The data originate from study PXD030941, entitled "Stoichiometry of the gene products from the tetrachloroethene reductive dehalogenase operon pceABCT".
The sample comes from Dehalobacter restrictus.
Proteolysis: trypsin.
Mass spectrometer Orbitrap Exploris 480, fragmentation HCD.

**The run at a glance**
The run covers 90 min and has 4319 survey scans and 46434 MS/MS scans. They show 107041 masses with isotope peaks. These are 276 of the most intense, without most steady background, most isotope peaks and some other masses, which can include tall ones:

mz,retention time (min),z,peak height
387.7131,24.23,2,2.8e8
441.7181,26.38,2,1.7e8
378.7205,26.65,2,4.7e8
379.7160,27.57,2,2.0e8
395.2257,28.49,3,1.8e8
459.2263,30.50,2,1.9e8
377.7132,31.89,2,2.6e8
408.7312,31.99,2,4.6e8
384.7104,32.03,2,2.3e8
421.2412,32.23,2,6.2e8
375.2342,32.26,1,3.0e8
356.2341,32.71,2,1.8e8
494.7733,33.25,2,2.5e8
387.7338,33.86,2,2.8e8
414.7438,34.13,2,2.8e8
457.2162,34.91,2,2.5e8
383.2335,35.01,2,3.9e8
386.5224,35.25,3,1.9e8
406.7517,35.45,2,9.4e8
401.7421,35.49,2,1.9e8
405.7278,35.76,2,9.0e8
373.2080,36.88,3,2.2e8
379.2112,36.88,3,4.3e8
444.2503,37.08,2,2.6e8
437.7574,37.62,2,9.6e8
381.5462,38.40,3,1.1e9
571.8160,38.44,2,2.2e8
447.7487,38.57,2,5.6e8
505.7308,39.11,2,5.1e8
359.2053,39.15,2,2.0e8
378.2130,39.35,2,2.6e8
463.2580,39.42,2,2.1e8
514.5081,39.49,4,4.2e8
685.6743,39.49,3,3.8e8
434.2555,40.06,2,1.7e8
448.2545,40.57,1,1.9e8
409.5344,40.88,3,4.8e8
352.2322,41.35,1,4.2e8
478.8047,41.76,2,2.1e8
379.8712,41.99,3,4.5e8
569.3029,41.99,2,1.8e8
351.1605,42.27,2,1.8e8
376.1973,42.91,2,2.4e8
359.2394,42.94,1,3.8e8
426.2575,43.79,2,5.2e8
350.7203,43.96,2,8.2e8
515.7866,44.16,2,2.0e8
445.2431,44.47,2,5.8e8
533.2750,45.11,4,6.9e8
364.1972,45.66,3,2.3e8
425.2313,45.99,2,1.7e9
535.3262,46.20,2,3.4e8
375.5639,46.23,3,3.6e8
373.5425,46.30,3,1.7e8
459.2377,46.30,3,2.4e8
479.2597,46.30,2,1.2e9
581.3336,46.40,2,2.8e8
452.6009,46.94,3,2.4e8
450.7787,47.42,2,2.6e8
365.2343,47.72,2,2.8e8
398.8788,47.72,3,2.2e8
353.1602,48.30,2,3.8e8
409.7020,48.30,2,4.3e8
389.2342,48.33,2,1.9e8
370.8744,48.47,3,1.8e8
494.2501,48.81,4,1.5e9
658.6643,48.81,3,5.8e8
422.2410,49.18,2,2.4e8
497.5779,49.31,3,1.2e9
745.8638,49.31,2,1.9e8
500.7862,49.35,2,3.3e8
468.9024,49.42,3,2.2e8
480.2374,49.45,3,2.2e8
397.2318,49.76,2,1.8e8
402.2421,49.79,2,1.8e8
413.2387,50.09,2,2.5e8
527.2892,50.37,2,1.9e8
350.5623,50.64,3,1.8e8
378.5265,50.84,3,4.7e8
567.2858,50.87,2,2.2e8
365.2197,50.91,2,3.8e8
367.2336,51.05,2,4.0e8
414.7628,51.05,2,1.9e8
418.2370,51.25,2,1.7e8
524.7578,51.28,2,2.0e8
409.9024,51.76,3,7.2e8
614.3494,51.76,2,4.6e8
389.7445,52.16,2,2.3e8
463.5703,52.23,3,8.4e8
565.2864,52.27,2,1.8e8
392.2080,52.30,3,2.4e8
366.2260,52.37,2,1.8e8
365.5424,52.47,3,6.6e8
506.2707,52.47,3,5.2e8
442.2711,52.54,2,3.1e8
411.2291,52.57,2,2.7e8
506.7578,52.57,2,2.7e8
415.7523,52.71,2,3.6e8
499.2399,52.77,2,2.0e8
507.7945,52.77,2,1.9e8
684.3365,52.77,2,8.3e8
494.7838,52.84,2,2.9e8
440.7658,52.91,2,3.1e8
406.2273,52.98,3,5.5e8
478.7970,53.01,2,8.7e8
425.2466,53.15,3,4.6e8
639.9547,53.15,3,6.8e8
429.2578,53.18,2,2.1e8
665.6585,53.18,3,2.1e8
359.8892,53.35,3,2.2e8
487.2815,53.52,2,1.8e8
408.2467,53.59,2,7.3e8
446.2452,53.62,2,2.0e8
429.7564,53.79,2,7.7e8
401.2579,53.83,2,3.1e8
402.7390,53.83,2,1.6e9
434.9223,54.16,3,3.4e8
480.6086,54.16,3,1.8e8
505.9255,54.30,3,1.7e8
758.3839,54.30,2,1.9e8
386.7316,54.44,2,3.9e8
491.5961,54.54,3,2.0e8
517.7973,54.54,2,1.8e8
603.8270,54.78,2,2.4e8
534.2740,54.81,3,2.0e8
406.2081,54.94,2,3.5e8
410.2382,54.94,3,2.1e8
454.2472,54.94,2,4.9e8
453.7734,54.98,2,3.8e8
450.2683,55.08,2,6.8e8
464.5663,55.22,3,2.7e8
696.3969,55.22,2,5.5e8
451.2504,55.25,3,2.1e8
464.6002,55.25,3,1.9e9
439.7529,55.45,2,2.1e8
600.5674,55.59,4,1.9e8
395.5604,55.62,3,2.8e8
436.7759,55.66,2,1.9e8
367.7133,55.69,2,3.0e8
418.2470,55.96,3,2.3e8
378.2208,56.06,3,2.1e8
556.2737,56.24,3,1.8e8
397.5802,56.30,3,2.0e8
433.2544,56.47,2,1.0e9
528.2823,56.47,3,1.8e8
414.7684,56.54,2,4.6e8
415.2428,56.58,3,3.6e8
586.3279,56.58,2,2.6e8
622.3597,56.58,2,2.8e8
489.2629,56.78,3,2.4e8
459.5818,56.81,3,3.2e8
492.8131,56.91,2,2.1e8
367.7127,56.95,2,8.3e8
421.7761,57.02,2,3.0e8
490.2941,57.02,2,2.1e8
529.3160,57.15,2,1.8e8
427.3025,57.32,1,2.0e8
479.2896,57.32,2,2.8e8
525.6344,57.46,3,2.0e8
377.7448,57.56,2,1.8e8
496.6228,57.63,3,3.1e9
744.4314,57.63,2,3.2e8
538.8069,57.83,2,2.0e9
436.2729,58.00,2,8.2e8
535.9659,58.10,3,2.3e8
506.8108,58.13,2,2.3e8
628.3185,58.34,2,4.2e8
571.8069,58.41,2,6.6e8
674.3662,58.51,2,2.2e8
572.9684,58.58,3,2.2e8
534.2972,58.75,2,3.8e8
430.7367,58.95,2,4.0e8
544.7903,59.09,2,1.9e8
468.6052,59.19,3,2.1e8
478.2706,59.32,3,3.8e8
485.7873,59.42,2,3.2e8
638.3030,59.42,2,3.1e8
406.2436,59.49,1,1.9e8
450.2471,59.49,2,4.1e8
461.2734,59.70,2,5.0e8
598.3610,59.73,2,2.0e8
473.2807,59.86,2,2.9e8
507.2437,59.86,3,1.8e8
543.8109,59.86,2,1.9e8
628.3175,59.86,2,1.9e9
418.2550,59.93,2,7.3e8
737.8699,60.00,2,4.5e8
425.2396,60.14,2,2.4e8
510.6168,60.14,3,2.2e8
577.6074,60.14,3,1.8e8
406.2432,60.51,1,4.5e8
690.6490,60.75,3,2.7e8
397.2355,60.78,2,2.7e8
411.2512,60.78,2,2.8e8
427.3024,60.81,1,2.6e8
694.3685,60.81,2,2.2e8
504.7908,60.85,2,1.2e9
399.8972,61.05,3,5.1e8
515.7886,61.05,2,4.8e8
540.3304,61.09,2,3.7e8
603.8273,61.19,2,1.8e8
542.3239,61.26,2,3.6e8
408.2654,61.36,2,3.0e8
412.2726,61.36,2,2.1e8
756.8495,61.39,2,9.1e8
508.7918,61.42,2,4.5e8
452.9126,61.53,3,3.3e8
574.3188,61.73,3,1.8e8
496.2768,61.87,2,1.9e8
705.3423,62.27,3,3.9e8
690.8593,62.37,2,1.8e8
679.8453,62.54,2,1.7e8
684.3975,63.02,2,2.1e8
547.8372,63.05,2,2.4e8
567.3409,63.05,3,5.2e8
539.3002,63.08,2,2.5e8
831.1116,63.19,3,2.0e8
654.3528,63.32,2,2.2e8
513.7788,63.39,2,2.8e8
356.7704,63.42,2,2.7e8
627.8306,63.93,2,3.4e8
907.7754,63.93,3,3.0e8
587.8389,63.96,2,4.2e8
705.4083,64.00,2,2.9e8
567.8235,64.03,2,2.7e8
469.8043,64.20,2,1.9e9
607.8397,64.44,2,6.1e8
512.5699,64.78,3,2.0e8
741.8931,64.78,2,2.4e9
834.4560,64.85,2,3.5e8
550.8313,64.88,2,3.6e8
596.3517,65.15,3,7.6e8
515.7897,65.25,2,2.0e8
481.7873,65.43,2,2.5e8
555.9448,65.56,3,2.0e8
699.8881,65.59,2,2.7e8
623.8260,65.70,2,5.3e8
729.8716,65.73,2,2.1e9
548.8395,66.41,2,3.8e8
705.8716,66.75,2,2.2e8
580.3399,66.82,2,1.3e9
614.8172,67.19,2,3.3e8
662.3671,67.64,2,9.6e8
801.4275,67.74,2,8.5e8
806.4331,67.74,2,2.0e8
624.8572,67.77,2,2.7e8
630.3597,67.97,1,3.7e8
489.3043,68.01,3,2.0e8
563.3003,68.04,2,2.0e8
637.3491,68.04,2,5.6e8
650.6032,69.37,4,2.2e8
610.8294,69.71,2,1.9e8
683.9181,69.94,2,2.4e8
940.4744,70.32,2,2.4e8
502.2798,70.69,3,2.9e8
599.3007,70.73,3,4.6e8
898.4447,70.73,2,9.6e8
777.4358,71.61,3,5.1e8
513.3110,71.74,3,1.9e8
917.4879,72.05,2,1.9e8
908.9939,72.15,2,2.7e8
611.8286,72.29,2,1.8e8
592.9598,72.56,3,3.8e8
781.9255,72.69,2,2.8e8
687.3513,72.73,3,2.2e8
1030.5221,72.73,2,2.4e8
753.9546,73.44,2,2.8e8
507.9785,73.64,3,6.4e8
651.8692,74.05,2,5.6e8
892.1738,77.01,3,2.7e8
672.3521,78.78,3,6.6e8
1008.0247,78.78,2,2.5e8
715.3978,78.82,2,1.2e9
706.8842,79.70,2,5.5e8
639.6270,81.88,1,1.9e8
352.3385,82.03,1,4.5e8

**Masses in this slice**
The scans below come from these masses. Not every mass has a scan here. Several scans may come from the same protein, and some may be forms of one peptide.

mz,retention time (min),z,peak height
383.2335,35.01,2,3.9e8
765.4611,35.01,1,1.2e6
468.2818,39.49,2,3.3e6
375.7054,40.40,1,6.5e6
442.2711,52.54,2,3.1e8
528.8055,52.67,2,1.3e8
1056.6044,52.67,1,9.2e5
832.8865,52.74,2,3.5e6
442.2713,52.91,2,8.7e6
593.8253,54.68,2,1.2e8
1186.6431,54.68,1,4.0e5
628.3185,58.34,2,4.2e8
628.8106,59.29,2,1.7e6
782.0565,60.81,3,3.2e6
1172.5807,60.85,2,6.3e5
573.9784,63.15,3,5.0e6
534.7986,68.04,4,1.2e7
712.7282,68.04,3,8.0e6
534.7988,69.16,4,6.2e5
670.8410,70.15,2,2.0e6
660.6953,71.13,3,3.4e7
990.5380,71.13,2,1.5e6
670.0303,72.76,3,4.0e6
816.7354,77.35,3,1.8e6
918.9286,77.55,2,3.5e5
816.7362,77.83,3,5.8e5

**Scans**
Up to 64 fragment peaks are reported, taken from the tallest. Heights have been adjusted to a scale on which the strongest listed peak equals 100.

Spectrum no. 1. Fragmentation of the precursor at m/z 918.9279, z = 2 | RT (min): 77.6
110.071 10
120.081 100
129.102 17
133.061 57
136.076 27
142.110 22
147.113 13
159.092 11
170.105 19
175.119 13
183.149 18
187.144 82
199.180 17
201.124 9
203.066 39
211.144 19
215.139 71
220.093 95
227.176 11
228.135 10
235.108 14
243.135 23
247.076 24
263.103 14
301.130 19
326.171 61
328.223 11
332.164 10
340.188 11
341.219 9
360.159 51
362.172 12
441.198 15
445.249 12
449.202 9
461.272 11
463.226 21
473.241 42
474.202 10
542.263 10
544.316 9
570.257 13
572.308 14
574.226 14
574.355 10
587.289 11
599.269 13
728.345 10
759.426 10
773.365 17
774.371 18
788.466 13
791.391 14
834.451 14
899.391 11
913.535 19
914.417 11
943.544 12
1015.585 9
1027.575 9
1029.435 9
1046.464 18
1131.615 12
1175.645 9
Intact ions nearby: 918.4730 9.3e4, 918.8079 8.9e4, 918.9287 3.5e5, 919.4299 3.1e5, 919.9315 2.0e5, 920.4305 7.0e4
First choice: MDIINWSADPIDFVSN
Reliability: 99%
Peak labels:
imm(F)	120.08
y1	133.06
imm(W)	159.09
int(PI-CO)	183.15
int(II-CO)	199.18
y2-NH3	203.07
int(PI)	211.14
y2	220.09
int(II)	227.18
int(IN)	228.14
int(DF-CO)	235.11
b2	247.08
int(DF)	263.10
int(NW)	301.13
int(DPI)	326.17
a3	332.16
int(IIN)	341.22
b3	360.16
int(DFV)	362.17
int(DPID)	441.20
a4	445.25
y4-NH3	449.20
b4	473.24
b5-NH3	570.26
int(PIDFV)	572.31
b5	587.29
b6	773.37
y7-NH3	774.37
y7	791.39
b8-NH3	914.42
b9-NH3	1029.44
b9	1046.46

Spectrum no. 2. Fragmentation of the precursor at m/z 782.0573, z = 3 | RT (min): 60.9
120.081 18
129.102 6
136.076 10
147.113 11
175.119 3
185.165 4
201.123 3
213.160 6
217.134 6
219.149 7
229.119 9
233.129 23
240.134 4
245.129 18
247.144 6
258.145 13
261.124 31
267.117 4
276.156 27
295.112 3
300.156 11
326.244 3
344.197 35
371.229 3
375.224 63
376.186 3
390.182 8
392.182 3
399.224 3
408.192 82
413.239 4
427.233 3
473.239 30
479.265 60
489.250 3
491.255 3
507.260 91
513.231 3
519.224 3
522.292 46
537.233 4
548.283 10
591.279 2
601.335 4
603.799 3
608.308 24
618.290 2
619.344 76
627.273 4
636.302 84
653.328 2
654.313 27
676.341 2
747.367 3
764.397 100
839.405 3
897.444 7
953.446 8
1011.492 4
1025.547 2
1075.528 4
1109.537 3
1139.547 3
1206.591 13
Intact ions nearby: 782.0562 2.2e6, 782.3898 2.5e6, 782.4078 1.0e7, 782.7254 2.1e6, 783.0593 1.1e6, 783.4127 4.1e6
First choice: VEAVLPASEQNPGVNYQPFER
Reliability: 90%
Peak labels:
imm(F)	120.08
imm(Y)	136.08
y1	175.12
a2	201.12
b2	229.12
b3	300.16
a4	371.23
b4	399.22
y4	548.28
y10++	603.80
y5	676.34
y6	839.41
y7	953.45
y9	1109.54
y10	1206.59
Further peaks fit a co-eluting peptide: LVLVQNPAGGTFGYK [z=2] - y1 147.11, b2 213.16, b3 326.24, y9 897.44, y10 1011.49, y11 1139.55

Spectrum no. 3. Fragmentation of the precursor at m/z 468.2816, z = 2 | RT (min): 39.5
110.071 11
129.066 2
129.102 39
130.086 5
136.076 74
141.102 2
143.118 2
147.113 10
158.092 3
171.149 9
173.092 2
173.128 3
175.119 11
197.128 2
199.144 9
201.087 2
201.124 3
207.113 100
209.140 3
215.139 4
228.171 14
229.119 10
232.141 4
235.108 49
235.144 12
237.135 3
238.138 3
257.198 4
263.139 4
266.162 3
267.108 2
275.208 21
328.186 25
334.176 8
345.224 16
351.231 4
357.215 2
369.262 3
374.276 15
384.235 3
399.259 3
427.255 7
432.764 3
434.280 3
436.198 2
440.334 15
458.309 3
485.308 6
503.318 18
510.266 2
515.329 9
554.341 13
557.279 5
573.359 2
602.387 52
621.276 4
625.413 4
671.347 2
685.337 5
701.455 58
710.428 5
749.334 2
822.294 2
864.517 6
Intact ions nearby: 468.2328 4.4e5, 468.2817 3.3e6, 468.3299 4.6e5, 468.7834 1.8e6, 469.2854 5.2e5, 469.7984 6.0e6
First choice: AYVVEVKK
Reliability: 99%
Peak labels:
y1-H2O	129.10
y1-NH3	130.09
imm(Y)	136.08
y1	147.11
int(VV-CO)	171.15
int(VV)	199.14
int(VE-CO)	201.12
a2	207.11
int(VK)	228.17
int(VE)	229.12
b2	235.11
int(YV-CO)	235.14
y2-H2O	257.20
int(YV)	263.14
y2	275.21
int(VVE)	328.19
b3	334.18
y6++	351.23
int(EVK)	357.22
y3	374.28
int(VVEV)	427.26
y7++	432.76
y4-H2O	485.31
y4	503.32
y5	602.39
y6	701.46
y7	864.52
Further peaks fit a co-eluting peptide: RQVIGVGAGQM(+15.99)NR [z=3] - y1 175.12, b3 384.24, y3 436.20, b5 554.34, y5 621.28, b7 710.43, y7 749.33

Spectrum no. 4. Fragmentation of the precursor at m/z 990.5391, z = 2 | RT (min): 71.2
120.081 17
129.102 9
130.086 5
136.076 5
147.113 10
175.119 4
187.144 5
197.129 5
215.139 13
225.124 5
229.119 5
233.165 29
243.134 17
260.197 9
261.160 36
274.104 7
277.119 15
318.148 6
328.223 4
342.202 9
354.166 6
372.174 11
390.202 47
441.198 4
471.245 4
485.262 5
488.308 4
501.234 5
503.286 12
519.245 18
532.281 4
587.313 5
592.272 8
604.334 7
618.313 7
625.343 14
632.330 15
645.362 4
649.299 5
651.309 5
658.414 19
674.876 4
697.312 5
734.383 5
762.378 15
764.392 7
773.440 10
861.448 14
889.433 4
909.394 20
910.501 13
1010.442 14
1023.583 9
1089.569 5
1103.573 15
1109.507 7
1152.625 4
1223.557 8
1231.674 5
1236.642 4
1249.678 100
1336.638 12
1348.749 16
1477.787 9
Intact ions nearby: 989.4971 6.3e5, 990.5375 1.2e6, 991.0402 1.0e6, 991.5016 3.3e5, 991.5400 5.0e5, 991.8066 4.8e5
First choice: LFELEVPEIHDGIVEIK
Reliability: 50%
Other candidates: LFELEVPEIHDGLVEIK, probability 50%
The I/L forms fit the peaks equally well.
Peak labels, taking the likeliest candidate:
imm(F)	120.08
y1-H2O	129.10
y1-NH3	130.09
y1	147.11
int(VP)	197.13
int(EL-CO)	215.14
int(EL-H2O)	225.12
int(EV)	229.12
a2	233.17
int(EL)	243.13
y2	260.20
b2	261.16
int(FE)	277.12
int(LEV)	342.20
int(ELE-H2O)	354.17
int(ELE)	372.17
b3	390.20
int(ELEV)	471.25
y4	488.31
b4	503.29
int(FELE)	519.25
int(PEIHD)	592.27
a5	604.33
y11++	625.34
b5	632.33
y6	658.41
y12++	674.88
y7	773.44
y8	910.50
y9	1023.58
y10	1152.63
y11-H2O	1231.67
y11	1249.68
y12	1348.75
y13	1477.79

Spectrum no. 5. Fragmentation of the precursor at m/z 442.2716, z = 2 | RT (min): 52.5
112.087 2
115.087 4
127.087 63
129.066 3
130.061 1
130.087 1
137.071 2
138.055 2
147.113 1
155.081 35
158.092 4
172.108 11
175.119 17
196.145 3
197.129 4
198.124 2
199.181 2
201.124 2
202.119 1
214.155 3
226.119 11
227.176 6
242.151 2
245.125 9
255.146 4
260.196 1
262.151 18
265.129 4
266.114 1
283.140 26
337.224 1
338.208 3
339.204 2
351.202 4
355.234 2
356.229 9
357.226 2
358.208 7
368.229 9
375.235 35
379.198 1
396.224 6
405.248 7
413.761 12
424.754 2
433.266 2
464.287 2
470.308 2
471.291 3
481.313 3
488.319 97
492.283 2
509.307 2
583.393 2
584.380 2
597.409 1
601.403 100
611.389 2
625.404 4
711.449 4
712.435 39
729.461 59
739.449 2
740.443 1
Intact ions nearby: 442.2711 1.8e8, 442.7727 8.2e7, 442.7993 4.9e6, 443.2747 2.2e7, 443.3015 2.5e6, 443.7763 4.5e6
First choice: GPQILLSR
Reliability: 50%
Other candidates: GPQIILSR, probability 50%
The I/L forms fit the peaks equally well.
Peak labels, taking the likeliest candidate:
imm(R-NH3)	112.09
a2	127.09
b2-H2O	137.07
b2	155.08
y1-NH3	158.09
y1	175.12
int(PQ-CO)	198.12
int(IL-CO)	199.18
int(LS)	201.12
int(QI-CO)	214.16
int(PQ)	226.12
int(IL)	227.18
int(QI)	242.15
y2-NH3	245.13
a3	255.15
y2	262.15
b3-H2O	265.13
b3-NH3	266.11
b3	283.14
int(PQI)	339.20
int(QIL)	355.23
y6-H2O++	356.23
y3-H2O	357.23
y3-NH3	358.21
a4	368.23
y3	375.24
b4-NH3	379.20
b4	396.22
y7-NH3++	405.25
y7++	413.76
parent-H2O++	433.27
y4-H2O	470.31
y4-NH3	471.29
a5	481.31
y4	488.32
b5-NH3	492.28
b5	509.31
y5-H2O	583.39
y5-NH3	584.38
y5	601.40
y6-H2O	711.45
y6-NH3	712.44
y6	729.46

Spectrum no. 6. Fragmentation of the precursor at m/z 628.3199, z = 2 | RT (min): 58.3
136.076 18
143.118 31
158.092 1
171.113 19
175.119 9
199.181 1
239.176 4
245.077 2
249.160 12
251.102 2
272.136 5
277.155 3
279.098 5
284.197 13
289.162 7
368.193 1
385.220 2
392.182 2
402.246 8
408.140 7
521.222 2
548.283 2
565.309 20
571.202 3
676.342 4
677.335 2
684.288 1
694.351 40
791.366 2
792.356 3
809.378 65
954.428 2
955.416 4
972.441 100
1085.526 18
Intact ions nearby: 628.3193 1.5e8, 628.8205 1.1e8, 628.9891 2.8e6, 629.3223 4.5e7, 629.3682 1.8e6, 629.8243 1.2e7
First choice: GLIYDEYINR
Reliability: 99%
Peak labels:
imm(Y)	136.08
a2	143.12
y1-NH3	158.09
b2	171.11
y1	175.12
int(DE)	245.08
int(IY-CO)	249.16
int(YD-CO)	251.10
y2-NH3	272.14
int(IY)	277.16
int(YD)	279.10
b3	284.20
y2	289.16
y3-NH3	385.22
int(IYD)	392.18
y3	402.25
int(YDE)	408.14
int(IYDE)	521.22
y4-NH3	548.28
y4	565.31
int(YDEY)	571.20
y5-H2O	676.34
y5	694.35
y6-H2O	791.37
y6-NH3	792.36
y6	809.38
y7-H2O	954.43
y7-NH3	955.42
y7	972.44
y8	1085.53

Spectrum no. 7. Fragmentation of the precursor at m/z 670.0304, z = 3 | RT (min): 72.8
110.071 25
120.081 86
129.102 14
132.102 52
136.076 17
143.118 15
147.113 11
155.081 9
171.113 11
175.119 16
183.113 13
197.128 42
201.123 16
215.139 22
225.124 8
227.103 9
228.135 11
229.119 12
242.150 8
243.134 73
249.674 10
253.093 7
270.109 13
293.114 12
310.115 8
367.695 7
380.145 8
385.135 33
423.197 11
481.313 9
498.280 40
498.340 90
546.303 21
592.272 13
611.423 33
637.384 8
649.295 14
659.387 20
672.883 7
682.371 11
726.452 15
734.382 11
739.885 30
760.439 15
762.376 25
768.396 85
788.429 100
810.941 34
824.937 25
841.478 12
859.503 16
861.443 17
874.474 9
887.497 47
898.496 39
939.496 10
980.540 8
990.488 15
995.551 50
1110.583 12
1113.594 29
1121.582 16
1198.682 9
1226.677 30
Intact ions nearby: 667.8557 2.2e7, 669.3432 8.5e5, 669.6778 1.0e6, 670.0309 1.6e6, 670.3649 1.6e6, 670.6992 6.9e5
First choice: RLFELEVPEIHDGIVEI
Reliability: 50%
Other candidates: RLFELEVPEIHDGLVEI, probability 50%
The I/L forms fit the peaks equally well.
Peak labels, taking the likeliest candidate:
imm(H)	110.07
imm(F)	120.08
y1	132.10
int(GI-CO)	143.12
int(GI)	171.11
int(VP)	197.13
int(EV-CO)	201.12
int(PE)	227.10
int(EV)	229.12
y2-H2O	243.13
int(HD)	253.09
int(HDG)	310.12
int(IHDG)	423.20
b4	546.30
int(PEIHD)	592.27
int(PEIHDG)	649.30
b5	659.39
b11++	682.37
b12++	739.89
a6	760.44
b13++	768.40
b6	788.43
b14++	824.94
a7	859.50
b15++	874.47
b7	887.50
b9	1113.59
y10	1121.58
a10	1198.68
b10	1226.68

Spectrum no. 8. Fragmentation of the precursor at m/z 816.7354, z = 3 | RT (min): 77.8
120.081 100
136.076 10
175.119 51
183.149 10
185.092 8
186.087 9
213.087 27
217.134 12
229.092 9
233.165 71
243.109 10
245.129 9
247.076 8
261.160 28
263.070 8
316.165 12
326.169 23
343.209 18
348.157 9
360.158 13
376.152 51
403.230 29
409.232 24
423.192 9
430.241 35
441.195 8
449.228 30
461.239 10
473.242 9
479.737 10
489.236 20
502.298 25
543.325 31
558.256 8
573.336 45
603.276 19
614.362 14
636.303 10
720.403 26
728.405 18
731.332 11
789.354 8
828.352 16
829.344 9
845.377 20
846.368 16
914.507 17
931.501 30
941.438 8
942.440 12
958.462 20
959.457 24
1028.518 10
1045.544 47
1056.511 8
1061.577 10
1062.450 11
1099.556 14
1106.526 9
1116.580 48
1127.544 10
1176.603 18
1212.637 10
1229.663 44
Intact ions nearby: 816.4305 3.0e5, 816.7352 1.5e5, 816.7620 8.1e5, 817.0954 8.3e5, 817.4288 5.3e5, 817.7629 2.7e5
First choice: M(+15.99)DIINWSADPIDFVSNALSPAR
Reliability: 99%
Peak labels:
imm(F)	120.08
y1	175.12
b2	263.07
int(DPI)	326.17
y3	343.21
a3	348.16
b3	376.15
y4	430.24
int(DPID)	441.20
a4	461.24
int(PIDF)	473.24
b4	489.24
y5	543.33
b5	603.28
y6	614.36
y7	728.41
b6	789.35
y9	914.51
y19-NH3++	1028.52
y10	1061.58
b9	1062.45
y11	1176.60

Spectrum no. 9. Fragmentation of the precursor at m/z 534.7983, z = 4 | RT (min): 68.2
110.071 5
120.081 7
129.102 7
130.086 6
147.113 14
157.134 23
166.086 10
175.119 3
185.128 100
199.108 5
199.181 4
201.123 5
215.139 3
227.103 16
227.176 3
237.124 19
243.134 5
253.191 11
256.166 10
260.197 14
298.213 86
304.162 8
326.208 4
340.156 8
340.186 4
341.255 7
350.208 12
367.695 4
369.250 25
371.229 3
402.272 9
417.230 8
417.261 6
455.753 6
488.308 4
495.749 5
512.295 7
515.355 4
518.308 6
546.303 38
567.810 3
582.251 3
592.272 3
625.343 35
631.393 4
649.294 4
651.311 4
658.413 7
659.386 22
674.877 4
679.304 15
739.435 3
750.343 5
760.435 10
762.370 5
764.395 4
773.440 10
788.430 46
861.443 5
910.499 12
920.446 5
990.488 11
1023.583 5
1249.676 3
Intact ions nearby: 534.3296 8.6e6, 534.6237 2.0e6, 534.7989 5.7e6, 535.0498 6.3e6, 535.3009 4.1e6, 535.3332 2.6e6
First choice: RLFELEVPEIHDGIVEIK
Reliability: 50%
Other candidates: RLFELEVPEIHDGLVEIK, probability 50%
The I/L forms fit the peaks equally well.
Peak labels, taking the likeliest candidate:
imm(H)	110.07
imm(F)	120.08
y1-H2O	129.10
y1-NH3	130.09
y1	147.11
y2	260.20
int(PEI)	340.19
y3-H2O	371.23
y11+++	417.23
b3	417.26
y8++	455.75
y4	488.31
y9++	512.30
a4	518.31
b4	546.30
y10-H2O++	567.81
int(PEIHD)	592.27
y11++	625.34
a5	631.39
int(PEIHDG)	649.29
y6	658.41
b5	659.39
y12++	674.88
a6	760.44
y7	773.44
b6	788.43
y8	910.50
y9	1023.58
y11	1249.68
Further peaks fit a co-eluting peptide: LLGADLVGIAPYDER [z=3] - y1 175.12, b2 227.18, y2 304.16, y4 582.25, y5 679.30, b8 739.44, y6 750.34, y8 920.45

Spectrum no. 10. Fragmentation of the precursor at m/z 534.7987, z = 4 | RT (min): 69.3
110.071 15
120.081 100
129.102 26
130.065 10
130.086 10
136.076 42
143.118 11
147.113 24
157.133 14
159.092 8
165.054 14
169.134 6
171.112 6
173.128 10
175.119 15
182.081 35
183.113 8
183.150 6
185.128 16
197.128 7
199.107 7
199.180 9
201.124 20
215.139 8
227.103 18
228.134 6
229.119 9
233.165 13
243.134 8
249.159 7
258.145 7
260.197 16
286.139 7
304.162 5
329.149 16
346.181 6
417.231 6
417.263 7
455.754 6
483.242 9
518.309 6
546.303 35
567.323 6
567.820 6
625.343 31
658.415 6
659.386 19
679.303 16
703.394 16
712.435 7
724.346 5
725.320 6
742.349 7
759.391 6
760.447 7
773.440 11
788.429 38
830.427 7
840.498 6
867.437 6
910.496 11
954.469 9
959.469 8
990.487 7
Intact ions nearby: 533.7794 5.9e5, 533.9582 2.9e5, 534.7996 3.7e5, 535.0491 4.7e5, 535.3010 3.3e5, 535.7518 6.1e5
First choice: RLFELEVPEIHDGIVEIK
Reliability: 50%
Other candidates: RLFELEVPEIHDGLVEIK, probability 50%
The I/L forms fit the peaks equally well.
Peak labels, taking the likeliest candidate:
imm(H)	110.07
imm(F)	120.08
y1-H2O	129.10
y1-NH3	130.09
int(GI-CO)	143.12
y1	147.11
int(VP-CO)	169.13
int(GI)	171.11
int(VP)	197.13
int(PE-CO)	199.11
int(EV-CO)	201.12
int(EL-CO)	215.14
int(PE)	227.10
int(EV)	229.12
int(EL)	243.13
y2	260.20
int(DGI)	286.14
y11+++	417.23
b3	417.26
y8++	455.75
a4	518.31
b4	546.30
y11++	625.34
y6	658.42
b5	659.39
b13-H2O++	759.39
y7	773.44
b6	788.43
y8	910.50

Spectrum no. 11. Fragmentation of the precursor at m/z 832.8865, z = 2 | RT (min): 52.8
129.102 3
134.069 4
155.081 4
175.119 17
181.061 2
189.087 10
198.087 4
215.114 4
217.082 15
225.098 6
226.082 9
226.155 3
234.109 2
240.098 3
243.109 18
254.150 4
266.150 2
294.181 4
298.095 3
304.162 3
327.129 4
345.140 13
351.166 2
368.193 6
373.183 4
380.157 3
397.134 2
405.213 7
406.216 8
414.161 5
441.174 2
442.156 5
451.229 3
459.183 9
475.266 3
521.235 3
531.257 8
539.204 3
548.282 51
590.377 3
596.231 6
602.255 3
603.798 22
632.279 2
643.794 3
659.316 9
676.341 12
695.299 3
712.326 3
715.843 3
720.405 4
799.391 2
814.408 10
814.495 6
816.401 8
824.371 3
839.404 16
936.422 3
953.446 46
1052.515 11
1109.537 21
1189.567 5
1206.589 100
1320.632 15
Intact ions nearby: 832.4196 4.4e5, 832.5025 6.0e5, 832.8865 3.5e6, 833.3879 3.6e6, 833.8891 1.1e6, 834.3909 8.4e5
Relative to scan 2, this peptide measures about 679.39 Da lighter. The peaks in common include that scan's y1, y4, y5, y6, y7, y9, y10 and y10++.
First choice: SEQNPGVNYQPFER
Reliability: 99%
Peak labels:
int(PG)	155.08
y1	175.12
a2	189.09
int(QN-CO)	215.11
b2	217.08
int(QN)	243.11
int(PGV)	254.15
y2	304.16
b3-H2O	327.13
b3	345.14
int(NPGV)	368.19
b4-H2O	441.17
b4-NH3	442.16
y3	451.23
b4	459.18
y4-NH3	531.26
b5-NH3	539.20
y4	548.28
b6-NH3	596.23
y10++	603.80
y5-NH3	659.32
y5	676.34
b7-NH3	695.30
b7	712.33
y12-H2O++	715.84
parent-NH3++	824.37
y6	839.40
y7-NH3	936.42
y7	953.45
y8	1052.52
y9	1109.54
y10-NH3	1189.57
y10	1206.59
y11	1320.63

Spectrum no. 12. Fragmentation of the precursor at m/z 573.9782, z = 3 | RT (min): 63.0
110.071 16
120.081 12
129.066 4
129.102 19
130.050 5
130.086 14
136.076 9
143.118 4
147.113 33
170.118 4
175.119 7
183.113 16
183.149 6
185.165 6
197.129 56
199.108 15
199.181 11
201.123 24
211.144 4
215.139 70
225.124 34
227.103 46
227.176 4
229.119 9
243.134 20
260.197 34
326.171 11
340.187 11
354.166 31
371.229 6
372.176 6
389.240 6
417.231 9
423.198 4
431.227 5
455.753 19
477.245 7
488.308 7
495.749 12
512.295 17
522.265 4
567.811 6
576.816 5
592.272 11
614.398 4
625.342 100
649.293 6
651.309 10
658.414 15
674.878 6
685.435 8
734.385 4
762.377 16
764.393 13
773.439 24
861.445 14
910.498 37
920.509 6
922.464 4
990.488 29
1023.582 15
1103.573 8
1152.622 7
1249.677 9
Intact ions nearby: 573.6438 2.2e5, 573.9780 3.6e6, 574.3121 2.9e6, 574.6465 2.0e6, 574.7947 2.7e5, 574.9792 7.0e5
First choice: ELEVPEIHDGIVEIK
Reliability: 50%
Other candidates: ELEVPEIHDGLVEIK, probability 50%
The I/L forms fit the peaks equally well.
Peak labels, taking the likeliest candidate:
imm(H)	110.07
y1-H2O	129.10
y1-NH3	130.09
y1	147.11
int(VP)	197.13
int(PE-CO)	199.11
int(EV-CO)	201.12
a2	215.14
b2-H2O	225.12
int(PE)	227.10
int(EV)	229.12
b2	243.13
y2	260.20
int(EVP)	326.17
int(PEI)	340.19
b3-H2O	354.17
y3-H2O	371.23
b3	372.18
y3	389.24
int(IHDG)	423.20
y8++	455.75
int(PEIH)	477.25
y4	488.31
y9++	512.30
y10-H2O++	567.81
y10++	576.82
int(PEIHD)	592.27
y11++	625.34
int(PEIHDG)	649.29
y6	658.41
y12++	674.88
y7	773.44
y8	910.50
y9	1023.58
y10	1152.62
y11	1249.68

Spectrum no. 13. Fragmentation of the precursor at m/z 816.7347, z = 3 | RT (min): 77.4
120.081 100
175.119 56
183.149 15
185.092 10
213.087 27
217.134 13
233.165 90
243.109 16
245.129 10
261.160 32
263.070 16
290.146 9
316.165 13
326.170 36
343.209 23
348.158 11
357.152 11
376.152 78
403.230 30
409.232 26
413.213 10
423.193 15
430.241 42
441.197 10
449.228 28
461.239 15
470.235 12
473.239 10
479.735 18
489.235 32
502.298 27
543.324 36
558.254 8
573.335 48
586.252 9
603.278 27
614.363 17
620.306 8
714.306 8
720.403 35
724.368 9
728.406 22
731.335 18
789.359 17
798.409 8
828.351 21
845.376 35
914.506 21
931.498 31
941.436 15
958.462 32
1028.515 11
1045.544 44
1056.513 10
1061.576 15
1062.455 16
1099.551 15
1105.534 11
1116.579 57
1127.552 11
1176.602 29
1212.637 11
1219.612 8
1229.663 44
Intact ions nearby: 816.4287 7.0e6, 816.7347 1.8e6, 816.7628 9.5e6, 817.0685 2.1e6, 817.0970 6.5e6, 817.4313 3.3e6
Same precursor as scan 8 and at about the same time. The peaks in common include that scan's y3, y4, y5, y6, y7, y9, y10 and y11.
First choice: M(+15.99)DIINWSADPIDFVSNALSPAR
Reliability: 99%
Peak labels:
imm(F)	120.08
y1	175.12
b2	263.07
int(DPI)	326.17
y3	343.21
a3	348.16
b3	376.15
y4-NH3	413.21
y4	430.24
int(DPID)	441.20
a4	461.24
int(PIDF)	473.24
b4	489.24
y5	543.32
b5-NH3	586.25
b5	603.28
y6	614.36
y7	728.41
b6	789.36
y8-NH3	798.41
y9	914.51
y19-NH3++	1028.52
y10	1061.58
b9	1062.46
y11	1176.60

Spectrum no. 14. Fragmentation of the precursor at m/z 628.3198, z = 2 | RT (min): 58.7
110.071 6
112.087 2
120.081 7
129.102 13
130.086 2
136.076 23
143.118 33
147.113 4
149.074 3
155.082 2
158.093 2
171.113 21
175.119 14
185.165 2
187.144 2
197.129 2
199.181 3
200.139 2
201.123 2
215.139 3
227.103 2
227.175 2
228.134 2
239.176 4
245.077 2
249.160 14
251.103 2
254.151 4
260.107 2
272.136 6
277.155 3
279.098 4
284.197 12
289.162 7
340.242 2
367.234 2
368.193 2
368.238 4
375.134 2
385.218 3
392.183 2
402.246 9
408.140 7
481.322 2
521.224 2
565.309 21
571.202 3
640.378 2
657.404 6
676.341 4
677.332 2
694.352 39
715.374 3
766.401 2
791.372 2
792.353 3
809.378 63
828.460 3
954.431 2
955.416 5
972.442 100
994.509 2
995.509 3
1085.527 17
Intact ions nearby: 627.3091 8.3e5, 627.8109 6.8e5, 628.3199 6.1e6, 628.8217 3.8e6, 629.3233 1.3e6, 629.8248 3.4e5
The same precursor as scan 6 and at about the same time. Shared peaks include scan 6's y1, y2, y3, y4, y5, y6, y7 and y8.
First choice: GLIYDEYINR
Reliability: 99%
Peak labels:
imm(R-NH3)	112.09
imm(Y)	136.08
a2	143.12
y1-NH3	158.09
b2	171.11
y1	175.12
int(LI-CO)	199.18
int(IN-CO)	200.14
int(LI)	227.18
int(IN)	228.13
int(DE)	245.08
int(IY-CO)	249.16
int(YD-CO)	251.10
y2-NH3	272.14
int(IY)	277.16
int(YD)	279.10
b3	284.20
y2	289.16
y3-NH3	385.22
int(IYD)	392.18
y3	402.25
int(YDE)	408.14
int(IYDE)	521.22
y4	565.31
int(YDEY)	571.20
y5-H2O	676.34
y5-NH3	677.33
y5	694.35
y6-H2O	791.37
y6-NH3	792.35
y6	809.38
y7-H2O	954.43
y7-NH3	955.42
y7	972.44
y8	1085.53

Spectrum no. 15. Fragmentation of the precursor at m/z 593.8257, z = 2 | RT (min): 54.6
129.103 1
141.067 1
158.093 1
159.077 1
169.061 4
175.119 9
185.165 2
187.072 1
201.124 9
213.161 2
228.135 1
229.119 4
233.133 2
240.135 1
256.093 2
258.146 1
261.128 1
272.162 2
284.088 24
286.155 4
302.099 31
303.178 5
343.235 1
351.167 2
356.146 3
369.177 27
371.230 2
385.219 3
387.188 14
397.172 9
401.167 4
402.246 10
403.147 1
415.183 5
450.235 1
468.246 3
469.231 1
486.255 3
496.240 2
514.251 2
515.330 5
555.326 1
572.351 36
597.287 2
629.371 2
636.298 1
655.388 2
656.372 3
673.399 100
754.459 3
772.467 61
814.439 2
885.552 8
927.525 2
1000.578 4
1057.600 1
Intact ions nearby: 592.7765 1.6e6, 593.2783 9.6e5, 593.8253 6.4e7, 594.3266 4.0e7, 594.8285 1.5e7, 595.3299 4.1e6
First choice: EGDIVTGIVQR
Reliability: 99%
Peak labels:
y1-NH3	158.09
a2	159.08
b2-H2O	169.06
y1	175.12
int(IV-CO)	185.17
b2	187.07
int(VT)	201.12
int(IV)	213.16
int(VQ)	228.14
int(DI)	229.12
int(VTG-H2O)	240.14
int(VTG)	258.15
int(TGI)	272.16
b3-H2O	284.09
b3	302.10
y2	303.18
int(IVTG)	371.23
y3-NH3	385.22
a4	387.19
b4-H2O	397.17
y3	402.25
b4	415.18
a5	486.26
b5-H2O	496.24
b5	514.25
y4	515.33
y5-NH3	555.33
y5	572.35
b6-H2O	597.29
y6-H2O	655.39
y6-NH3	656.37
y6	673.40
y7-H2O	754.46
y7	772.47
y8	885.55
y9	1000.58
y10	1057.60

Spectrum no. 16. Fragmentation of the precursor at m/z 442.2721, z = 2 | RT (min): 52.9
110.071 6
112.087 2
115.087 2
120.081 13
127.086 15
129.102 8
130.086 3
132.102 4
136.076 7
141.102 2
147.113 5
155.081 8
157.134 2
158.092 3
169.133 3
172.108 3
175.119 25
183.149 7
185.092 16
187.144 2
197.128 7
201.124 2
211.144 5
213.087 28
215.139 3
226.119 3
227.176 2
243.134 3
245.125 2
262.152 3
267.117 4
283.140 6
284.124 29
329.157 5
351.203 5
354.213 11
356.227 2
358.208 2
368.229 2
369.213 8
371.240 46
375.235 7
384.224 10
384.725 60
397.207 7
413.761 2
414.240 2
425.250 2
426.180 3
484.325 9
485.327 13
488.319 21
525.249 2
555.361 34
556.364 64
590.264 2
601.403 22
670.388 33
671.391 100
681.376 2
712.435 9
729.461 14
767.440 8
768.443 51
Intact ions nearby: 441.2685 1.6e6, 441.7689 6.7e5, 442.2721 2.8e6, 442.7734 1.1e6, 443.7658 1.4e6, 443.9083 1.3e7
First choice: GPQILLSR
Reliability: 50%
Other candidates: GPQIILSR, probability 50%
The I/L forms fit the peaks equally well.
Peak labels, taking the likeliest candidate:
imm(R-NH3)	112.09
a2	127.09
b2	155.08
y1-NH3	158.09
y1	175.12
y2-NH3	245.13
y2	262.15
b3	283.14
y6-H2O++	356.23
y3-NH3	358.21
y3	375.24
y7++	413.76
y4	488.32
y5	601.40
y6-NH3	712.44
y6	729.46
Further peaks fit a co-eluting peptide: IPDAIPVR [z=2] - b2 211.14, y3 371.24, b4 397.21, y4 484.33, y5 555.36, y6 670.39, y7 767.44

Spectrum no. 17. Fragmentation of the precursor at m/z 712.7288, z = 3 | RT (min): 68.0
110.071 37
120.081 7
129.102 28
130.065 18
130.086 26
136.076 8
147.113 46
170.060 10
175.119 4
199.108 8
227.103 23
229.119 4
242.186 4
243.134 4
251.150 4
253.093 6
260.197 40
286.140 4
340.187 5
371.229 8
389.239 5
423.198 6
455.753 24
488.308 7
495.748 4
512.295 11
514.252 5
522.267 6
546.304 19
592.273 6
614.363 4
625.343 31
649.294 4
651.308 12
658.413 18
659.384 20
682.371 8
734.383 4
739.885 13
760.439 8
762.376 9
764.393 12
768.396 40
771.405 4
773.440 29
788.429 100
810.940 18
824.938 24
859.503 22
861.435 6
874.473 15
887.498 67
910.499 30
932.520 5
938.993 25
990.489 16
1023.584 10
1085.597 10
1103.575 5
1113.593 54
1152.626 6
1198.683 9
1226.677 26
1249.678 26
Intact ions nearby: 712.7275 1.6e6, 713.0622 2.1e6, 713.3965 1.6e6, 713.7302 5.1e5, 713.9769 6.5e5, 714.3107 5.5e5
First choice: RLFELEVPEIHDGIVEIK
Reliability: 50%
Other candidates: RLFELEVPEIHDGLVEIK, probability 50%
The I/L forms fit the peaks equally well.
Peak labels, taking the likeliest candidate:
imm(H)	110.07
imm(F)	120.08
y1-H2O	129.10
y1-NH3	130.09
y1	147.11
int(PE-CO)	199.11
int(PE)	227.10
int(EV)	229.12
y2-H2O	242.19
int(EL)	243.13
int(IH)	251.15
int(HD)	253.09
y2	260.20
int(DGI)	286.14
int(PEI)	340.19
y3-H2O	371.23
y3	389.24
int(IHDG)	423.20
y8++	455.75
y4	488.31
y9++	512.30
b4	546.30
int(PEIHD)	592.27
y11++	625.34
int(PEIHDG)	649.29
y6	658.41
b5	659.38
b11++	682.37
b12++	739.89
a6	760.44
b13++	768.40
b6-NH3	771.41
y7	773.44
b6	788.43
b14++	824.94
a7	859.50
b15++	874.47
b7	887.50
y8	910.50
b16++	938.99
y9	1023.58
a9	1085.60
b9	1113.59
y10	1152.63
a10	1198.68
b10	1226.68
y11	1249.68

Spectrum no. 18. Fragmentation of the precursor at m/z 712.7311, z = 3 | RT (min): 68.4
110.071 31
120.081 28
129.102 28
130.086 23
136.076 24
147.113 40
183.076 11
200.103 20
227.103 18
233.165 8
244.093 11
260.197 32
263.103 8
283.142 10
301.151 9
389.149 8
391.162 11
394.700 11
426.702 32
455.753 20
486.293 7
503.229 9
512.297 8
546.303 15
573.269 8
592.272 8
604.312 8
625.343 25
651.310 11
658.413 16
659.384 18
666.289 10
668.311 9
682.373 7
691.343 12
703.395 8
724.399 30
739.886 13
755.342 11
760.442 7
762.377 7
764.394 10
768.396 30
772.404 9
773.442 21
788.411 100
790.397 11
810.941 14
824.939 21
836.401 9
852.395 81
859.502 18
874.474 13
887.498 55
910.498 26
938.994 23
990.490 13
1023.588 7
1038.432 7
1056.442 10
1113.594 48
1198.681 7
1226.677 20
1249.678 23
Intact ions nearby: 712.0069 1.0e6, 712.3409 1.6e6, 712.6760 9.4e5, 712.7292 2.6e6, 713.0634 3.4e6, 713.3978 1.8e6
First choice: RLFELEVPEIHDGIVEIK
Reliability: 50%
Other candidates: RLFELEVPEIHDGLVEIK, probability 50%
The I/L forms fit the peaks equally well.
Peak labels, taking the likeliest candidate:
imm(H)	110.07
imm(F)	120.08
y1-H2O	129.10
y1-NH3	130.09
y1	147.11
int(PE)	227.10
y2	260.20
y8++	455.75
y9++	512.30
b4	546.30
int(PEIHD)	592.27
y11++	625.34
y6	658.41
b5	659.38
b11++	682.37
b12++	739.89
b13++	768.40
y7	773.44
b14++	824.94
a7	859.50
b15++	874.47
b7	887.50
y8	910.50
b16++	938.99
y9	1023.59
b9	1113.59
a10	1198.68
b10	1226.68
y11	1249.68
Further peaks fit a co-eluting peptide: AQTMAYFDQLIPSGM(+15.99)VM(+15.99)AK [z=3] - b2 200.10, b3 301.15, b5 503.23, b6 666.29, y6 668.31, y7 755.34, y8 852.40, b9 1056.44

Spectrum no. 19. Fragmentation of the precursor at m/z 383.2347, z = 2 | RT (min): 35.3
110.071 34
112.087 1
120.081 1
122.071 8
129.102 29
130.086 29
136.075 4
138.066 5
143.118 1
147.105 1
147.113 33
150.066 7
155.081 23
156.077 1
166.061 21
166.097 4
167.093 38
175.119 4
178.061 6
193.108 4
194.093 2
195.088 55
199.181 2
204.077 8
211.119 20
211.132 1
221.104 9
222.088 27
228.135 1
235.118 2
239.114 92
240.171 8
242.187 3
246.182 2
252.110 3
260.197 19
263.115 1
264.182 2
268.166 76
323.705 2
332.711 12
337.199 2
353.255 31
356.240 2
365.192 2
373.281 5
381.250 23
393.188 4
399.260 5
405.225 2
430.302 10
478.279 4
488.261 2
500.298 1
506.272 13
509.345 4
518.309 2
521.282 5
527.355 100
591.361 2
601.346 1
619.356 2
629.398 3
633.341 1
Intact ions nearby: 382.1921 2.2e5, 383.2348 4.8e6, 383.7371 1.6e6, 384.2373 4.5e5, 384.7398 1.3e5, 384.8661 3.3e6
First choice: THPGLIK
Reliability: 99%
Peak labels:
imm(H)	110.07
y1-H2O	129.10
y1-NH3	130.09
y1	147.11
int(PG)	155.08
a2	211.12
b2-H2O	221.10
int(HP)	235.12
b2	239.11
y2-H2O	242.19
y2	260.20
y5++	264.18
int(PGL)	268.17
y6++	332.71
y3	373.28
int(PGLI)	381.25
b4	393.19
int(HPGL)	405.23
y4	430.30
a5	478.28
b5-H2O	488.26
b5	506.27
y5	527.36
a6	591.36
b6-H2O	601.35
b6	619.36
Further peaks fit a co-eluting peptide: HGGIVGVK [z=2] - b2 195.09, y2 246.18, b3 252.11, b4 365.19, b6 521.28, y7 629.40

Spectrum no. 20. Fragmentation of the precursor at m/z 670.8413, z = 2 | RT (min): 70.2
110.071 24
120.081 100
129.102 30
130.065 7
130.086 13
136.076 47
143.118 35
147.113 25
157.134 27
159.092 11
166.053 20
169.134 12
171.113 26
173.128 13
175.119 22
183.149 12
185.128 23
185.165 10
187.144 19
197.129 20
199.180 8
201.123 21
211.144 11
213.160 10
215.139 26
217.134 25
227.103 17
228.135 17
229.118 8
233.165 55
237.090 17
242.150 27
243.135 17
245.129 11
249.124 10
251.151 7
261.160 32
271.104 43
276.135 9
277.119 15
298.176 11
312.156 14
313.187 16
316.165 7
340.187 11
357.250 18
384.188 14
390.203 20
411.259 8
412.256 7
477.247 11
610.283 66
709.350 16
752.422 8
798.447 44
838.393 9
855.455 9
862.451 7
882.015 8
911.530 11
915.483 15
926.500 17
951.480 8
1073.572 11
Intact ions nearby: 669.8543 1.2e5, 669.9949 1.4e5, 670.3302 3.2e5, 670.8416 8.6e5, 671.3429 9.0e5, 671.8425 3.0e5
First choice: LFELEVPEIHD
Reliability: 99%
Peak labels:
imm(H)	110.07
imm(F)	120.08
a2	233.17
b2	261.16
y2	271.10
int(PEI)	340.19
y3	384.19
b3	390.20
int(PEIH)	477.25
y5	610.28
y6	709.35
y7	838.39
y8	951.48

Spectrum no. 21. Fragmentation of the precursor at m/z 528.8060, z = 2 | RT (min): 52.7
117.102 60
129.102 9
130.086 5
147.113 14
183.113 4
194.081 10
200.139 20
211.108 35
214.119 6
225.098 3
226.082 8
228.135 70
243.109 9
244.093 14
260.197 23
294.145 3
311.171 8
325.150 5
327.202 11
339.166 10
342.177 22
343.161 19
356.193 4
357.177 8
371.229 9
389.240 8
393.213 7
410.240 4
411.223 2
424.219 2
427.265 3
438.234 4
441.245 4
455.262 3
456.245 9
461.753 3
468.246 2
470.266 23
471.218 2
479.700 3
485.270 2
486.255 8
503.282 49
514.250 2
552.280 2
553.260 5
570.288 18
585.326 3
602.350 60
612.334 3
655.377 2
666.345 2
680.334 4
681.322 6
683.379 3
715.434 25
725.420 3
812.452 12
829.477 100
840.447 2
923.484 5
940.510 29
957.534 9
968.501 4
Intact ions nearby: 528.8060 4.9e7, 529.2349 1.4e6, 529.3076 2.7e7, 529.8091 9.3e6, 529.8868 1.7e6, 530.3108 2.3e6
First choice: VQNIVNELK
Reliability: 99%
Peak labels:
y1-H2O	129.10
y1-NH3	130.09
y1	147.11
a2	200.14
b2-NH3	211.11
int(VN)	214.12
int(NE-H2O)	226.08
b2	228.14
int(QN)	243.11
int(NE)	244.09
y2	260.20
b3-NH3	325.15
int(NIV)	327.20
int(NEL-H2O)	339.17
b3	342.18
int(VNE)	343.16
int(QNI)	356.19
int(NEL)	357.18
y3-H2O	371.23
y3	389.24
a4	427.27
b4-NH3	438.23
int(NIVN)	441.25
b4	455.26
int(IVNE)	456.25
y8-H2O++	470.27
y4-H2O	485.27
y4-NH3	486.26
y4	503.28
y5-NH3	585.33
y5	602.35
y6	715.43
y7-NH3	812.45
y7	829.48
y8-NH3	940.51
y8	957.53

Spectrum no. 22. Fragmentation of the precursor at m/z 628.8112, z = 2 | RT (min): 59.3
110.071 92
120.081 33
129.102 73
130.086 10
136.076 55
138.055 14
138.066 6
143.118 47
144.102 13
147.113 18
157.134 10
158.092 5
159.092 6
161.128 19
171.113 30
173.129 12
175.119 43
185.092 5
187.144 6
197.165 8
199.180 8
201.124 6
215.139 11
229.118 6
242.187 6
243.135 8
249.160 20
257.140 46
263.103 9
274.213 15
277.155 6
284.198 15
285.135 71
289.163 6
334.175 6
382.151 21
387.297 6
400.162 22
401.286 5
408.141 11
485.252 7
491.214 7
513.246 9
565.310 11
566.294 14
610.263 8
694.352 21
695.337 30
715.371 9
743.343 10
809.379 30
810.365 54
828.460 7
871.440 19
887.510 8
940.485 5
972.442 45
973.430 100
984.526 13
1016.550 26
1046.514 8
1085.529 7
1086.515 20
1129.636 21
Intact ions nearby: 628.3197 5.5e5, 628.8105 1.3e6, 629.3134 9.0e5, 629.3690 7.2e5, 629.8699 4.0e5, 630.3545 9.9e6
Relative to scan 6, this peptide measures about 0.98 Da heavier. The peaks in common include that scan's b2, b3 and y1. Shifted by that mass: scan 6's y4 to 566.29, y5 to 695.34, y6 to 810.37, y7 to 973.43, y8 to 1086.52.
First choice: GLIYDEYIN(+0.98)R
Reliability: 75%
Other candidates: other, probability 25%
Peak labels:
imm(Y)	136.08
a2	143.12
y1-NH3	158.09
b2	171.11
y1	175.12
b3	284.20
int(YDE)	408.14
y4	566.29
y5	695.34
y6	810.37
y7	973.43
y8	1086.52

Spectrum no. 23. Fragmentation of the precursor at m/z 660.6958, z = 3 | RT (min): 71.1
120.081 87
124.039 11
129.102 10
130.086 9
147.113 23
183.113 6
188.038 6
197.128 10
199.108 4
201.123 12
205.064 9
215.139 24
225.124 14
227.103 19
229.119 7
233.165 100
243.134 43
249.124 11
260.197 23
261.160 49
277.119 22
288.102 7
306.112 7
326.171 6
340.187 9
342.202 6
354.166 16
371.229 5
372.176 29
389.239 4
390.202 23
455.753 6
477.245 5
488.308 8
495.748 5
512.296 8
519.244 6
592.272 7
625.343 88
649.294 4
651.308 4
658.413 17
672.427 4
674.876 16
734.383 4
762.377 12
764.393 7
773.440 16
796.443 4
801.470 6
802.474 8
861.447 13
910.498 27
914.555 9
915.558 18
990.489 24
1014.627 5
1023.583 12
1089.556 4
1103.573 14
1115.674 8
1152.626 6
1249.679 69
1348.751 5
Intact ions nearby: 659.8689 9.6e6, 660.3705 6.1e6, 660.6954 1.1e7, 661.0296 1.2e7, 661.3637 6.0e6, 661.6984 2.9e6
First choice: LFELEVPEIHDGIVEIK
Reliability: 50%
Other candidates: LFELEVPEIHDGLVEIK, probability 50%
The I/L forms fit the peaks equally well.
Peak labels, taking the likeliest candidate:
imm(F)	120.08
y1-H2O	129.10
y1-NH3	130.09
y1	147.11
int(VP)	197.13
int(PE-CO)	199.11
int(EV-CO)	201.12
int(EL-CO)	215.14
int(EL-H2O)	225.12
int(PE)	227.10
int(EV)	229.12
a2	233.17
int(EL)	243.13
int(FE-CO)	249.12
y2	260.20
b2	261.16
int(FE)	277.12
int(EVP)	326.17
int(PEI)	340.19
int(LEV)	342.20
int(ELE-H2O)	354.17
y3-H2O	371.23
int(ELE)	372.18
y3	389.24
b3	390.20
y8++	455.75
int(PEIH)	477.25
y4	488.31
y9++	512.30
int(FELE)	519.24
int(PEIHD)	592.27
y11++	625.34
int(PEIHDG)	649.29
y6	658.41
y12++	674.88
y7	773.44
y8	910.50
y9	1023.58
y10	1152.63
y11	1249.68
y12	1348.75
Further peaks fit a co-eluting peptide: GM(+15.99)TVLELAELVK [z=2] - b2 205.06, b3 306.11, y6 672.43, y7 801.47, y8 914.56

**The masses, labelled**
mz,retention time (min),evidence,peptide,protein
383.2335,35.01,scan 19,THPGLIK,nusA
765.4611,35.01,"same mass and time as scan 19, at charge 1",THPGLIK,nusA
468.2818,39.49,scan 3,AYVVEVKK,nusA
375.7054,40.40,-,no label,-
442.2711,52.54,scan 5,GPQILLSR (I or L uncertain),nusA
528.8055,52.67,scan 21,VQNIVNELK,nusA
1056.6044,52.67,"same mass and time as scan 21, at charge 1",VQNIVNELK,nusA
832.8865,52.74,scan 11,SEQNPGVNYQPFER,nusA
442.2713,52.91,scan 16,GPQILLSR (I or L uncertain),nusA
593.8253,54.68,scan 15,EGDIVTGIVQR,nusA
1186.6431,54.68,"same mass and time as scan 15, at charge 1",EGDIVTGIVQR,nusA
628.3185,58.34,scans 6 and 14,GLIYDEYINR,nusA
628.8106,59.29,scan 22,GLIYDEYIN(+0.98)R (uncertain),"nusA, if the peptide is right"
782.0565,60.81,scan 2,VEAVLPASEQNPGVNYQPFER,nusA
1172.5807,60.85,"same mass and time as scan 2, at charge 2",VEAVLPASEQNPGVNYQPFER,nusA
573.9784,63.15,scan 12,ELEVPEIHDGIVEIK (I or L uncertain),nusA
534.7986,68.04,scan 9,RLFELEVPEIHDGIVEIK (I or L uncertain),nusA
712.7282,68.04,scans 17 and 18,RLFELEVPEIHDGIVEIK (I or L uncertain),nusA
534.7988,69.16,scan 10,RLFELEVPEIHDGIVEIK (I or L uncertain),nusA
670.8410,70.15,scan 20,LFELEVPEIHD,nusA
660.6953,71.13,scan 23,LFELEVPEIHDGIVEIK (I or L uncertain),nusA
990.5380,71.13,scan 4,LFELEVPEIHDGIVEIK (I or L uncertain),nusA
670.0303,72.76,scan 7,RLFELEVPEIHDGIVEI (I or L uncertain),nusA
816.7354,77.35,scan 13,M(+15.99)DIINWSADPIDFVSNALSPAR,nusA
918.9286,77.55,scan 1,MDIINWSADPIDFVSN,nusA
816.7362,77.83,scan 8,M(+15.99)DIINWSADPIDFVSNALSPAR,nusA

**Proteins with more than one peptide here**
- Scans 1, 2, 3, 4, 5, 6, 7, 8, 9, 10, 11, 12, 13, 14, 15, 16, 17, 18, 19, 20, 21 and 23: 15 peptides of Transcription termination/antitermination protein NusA (nusA, A0A857DFZ6). These scans cover residues 124-144, 157-177, 180-187, 191-223, 258-266 and 270-291 of its 490 residues. Scan 22 may belong here too.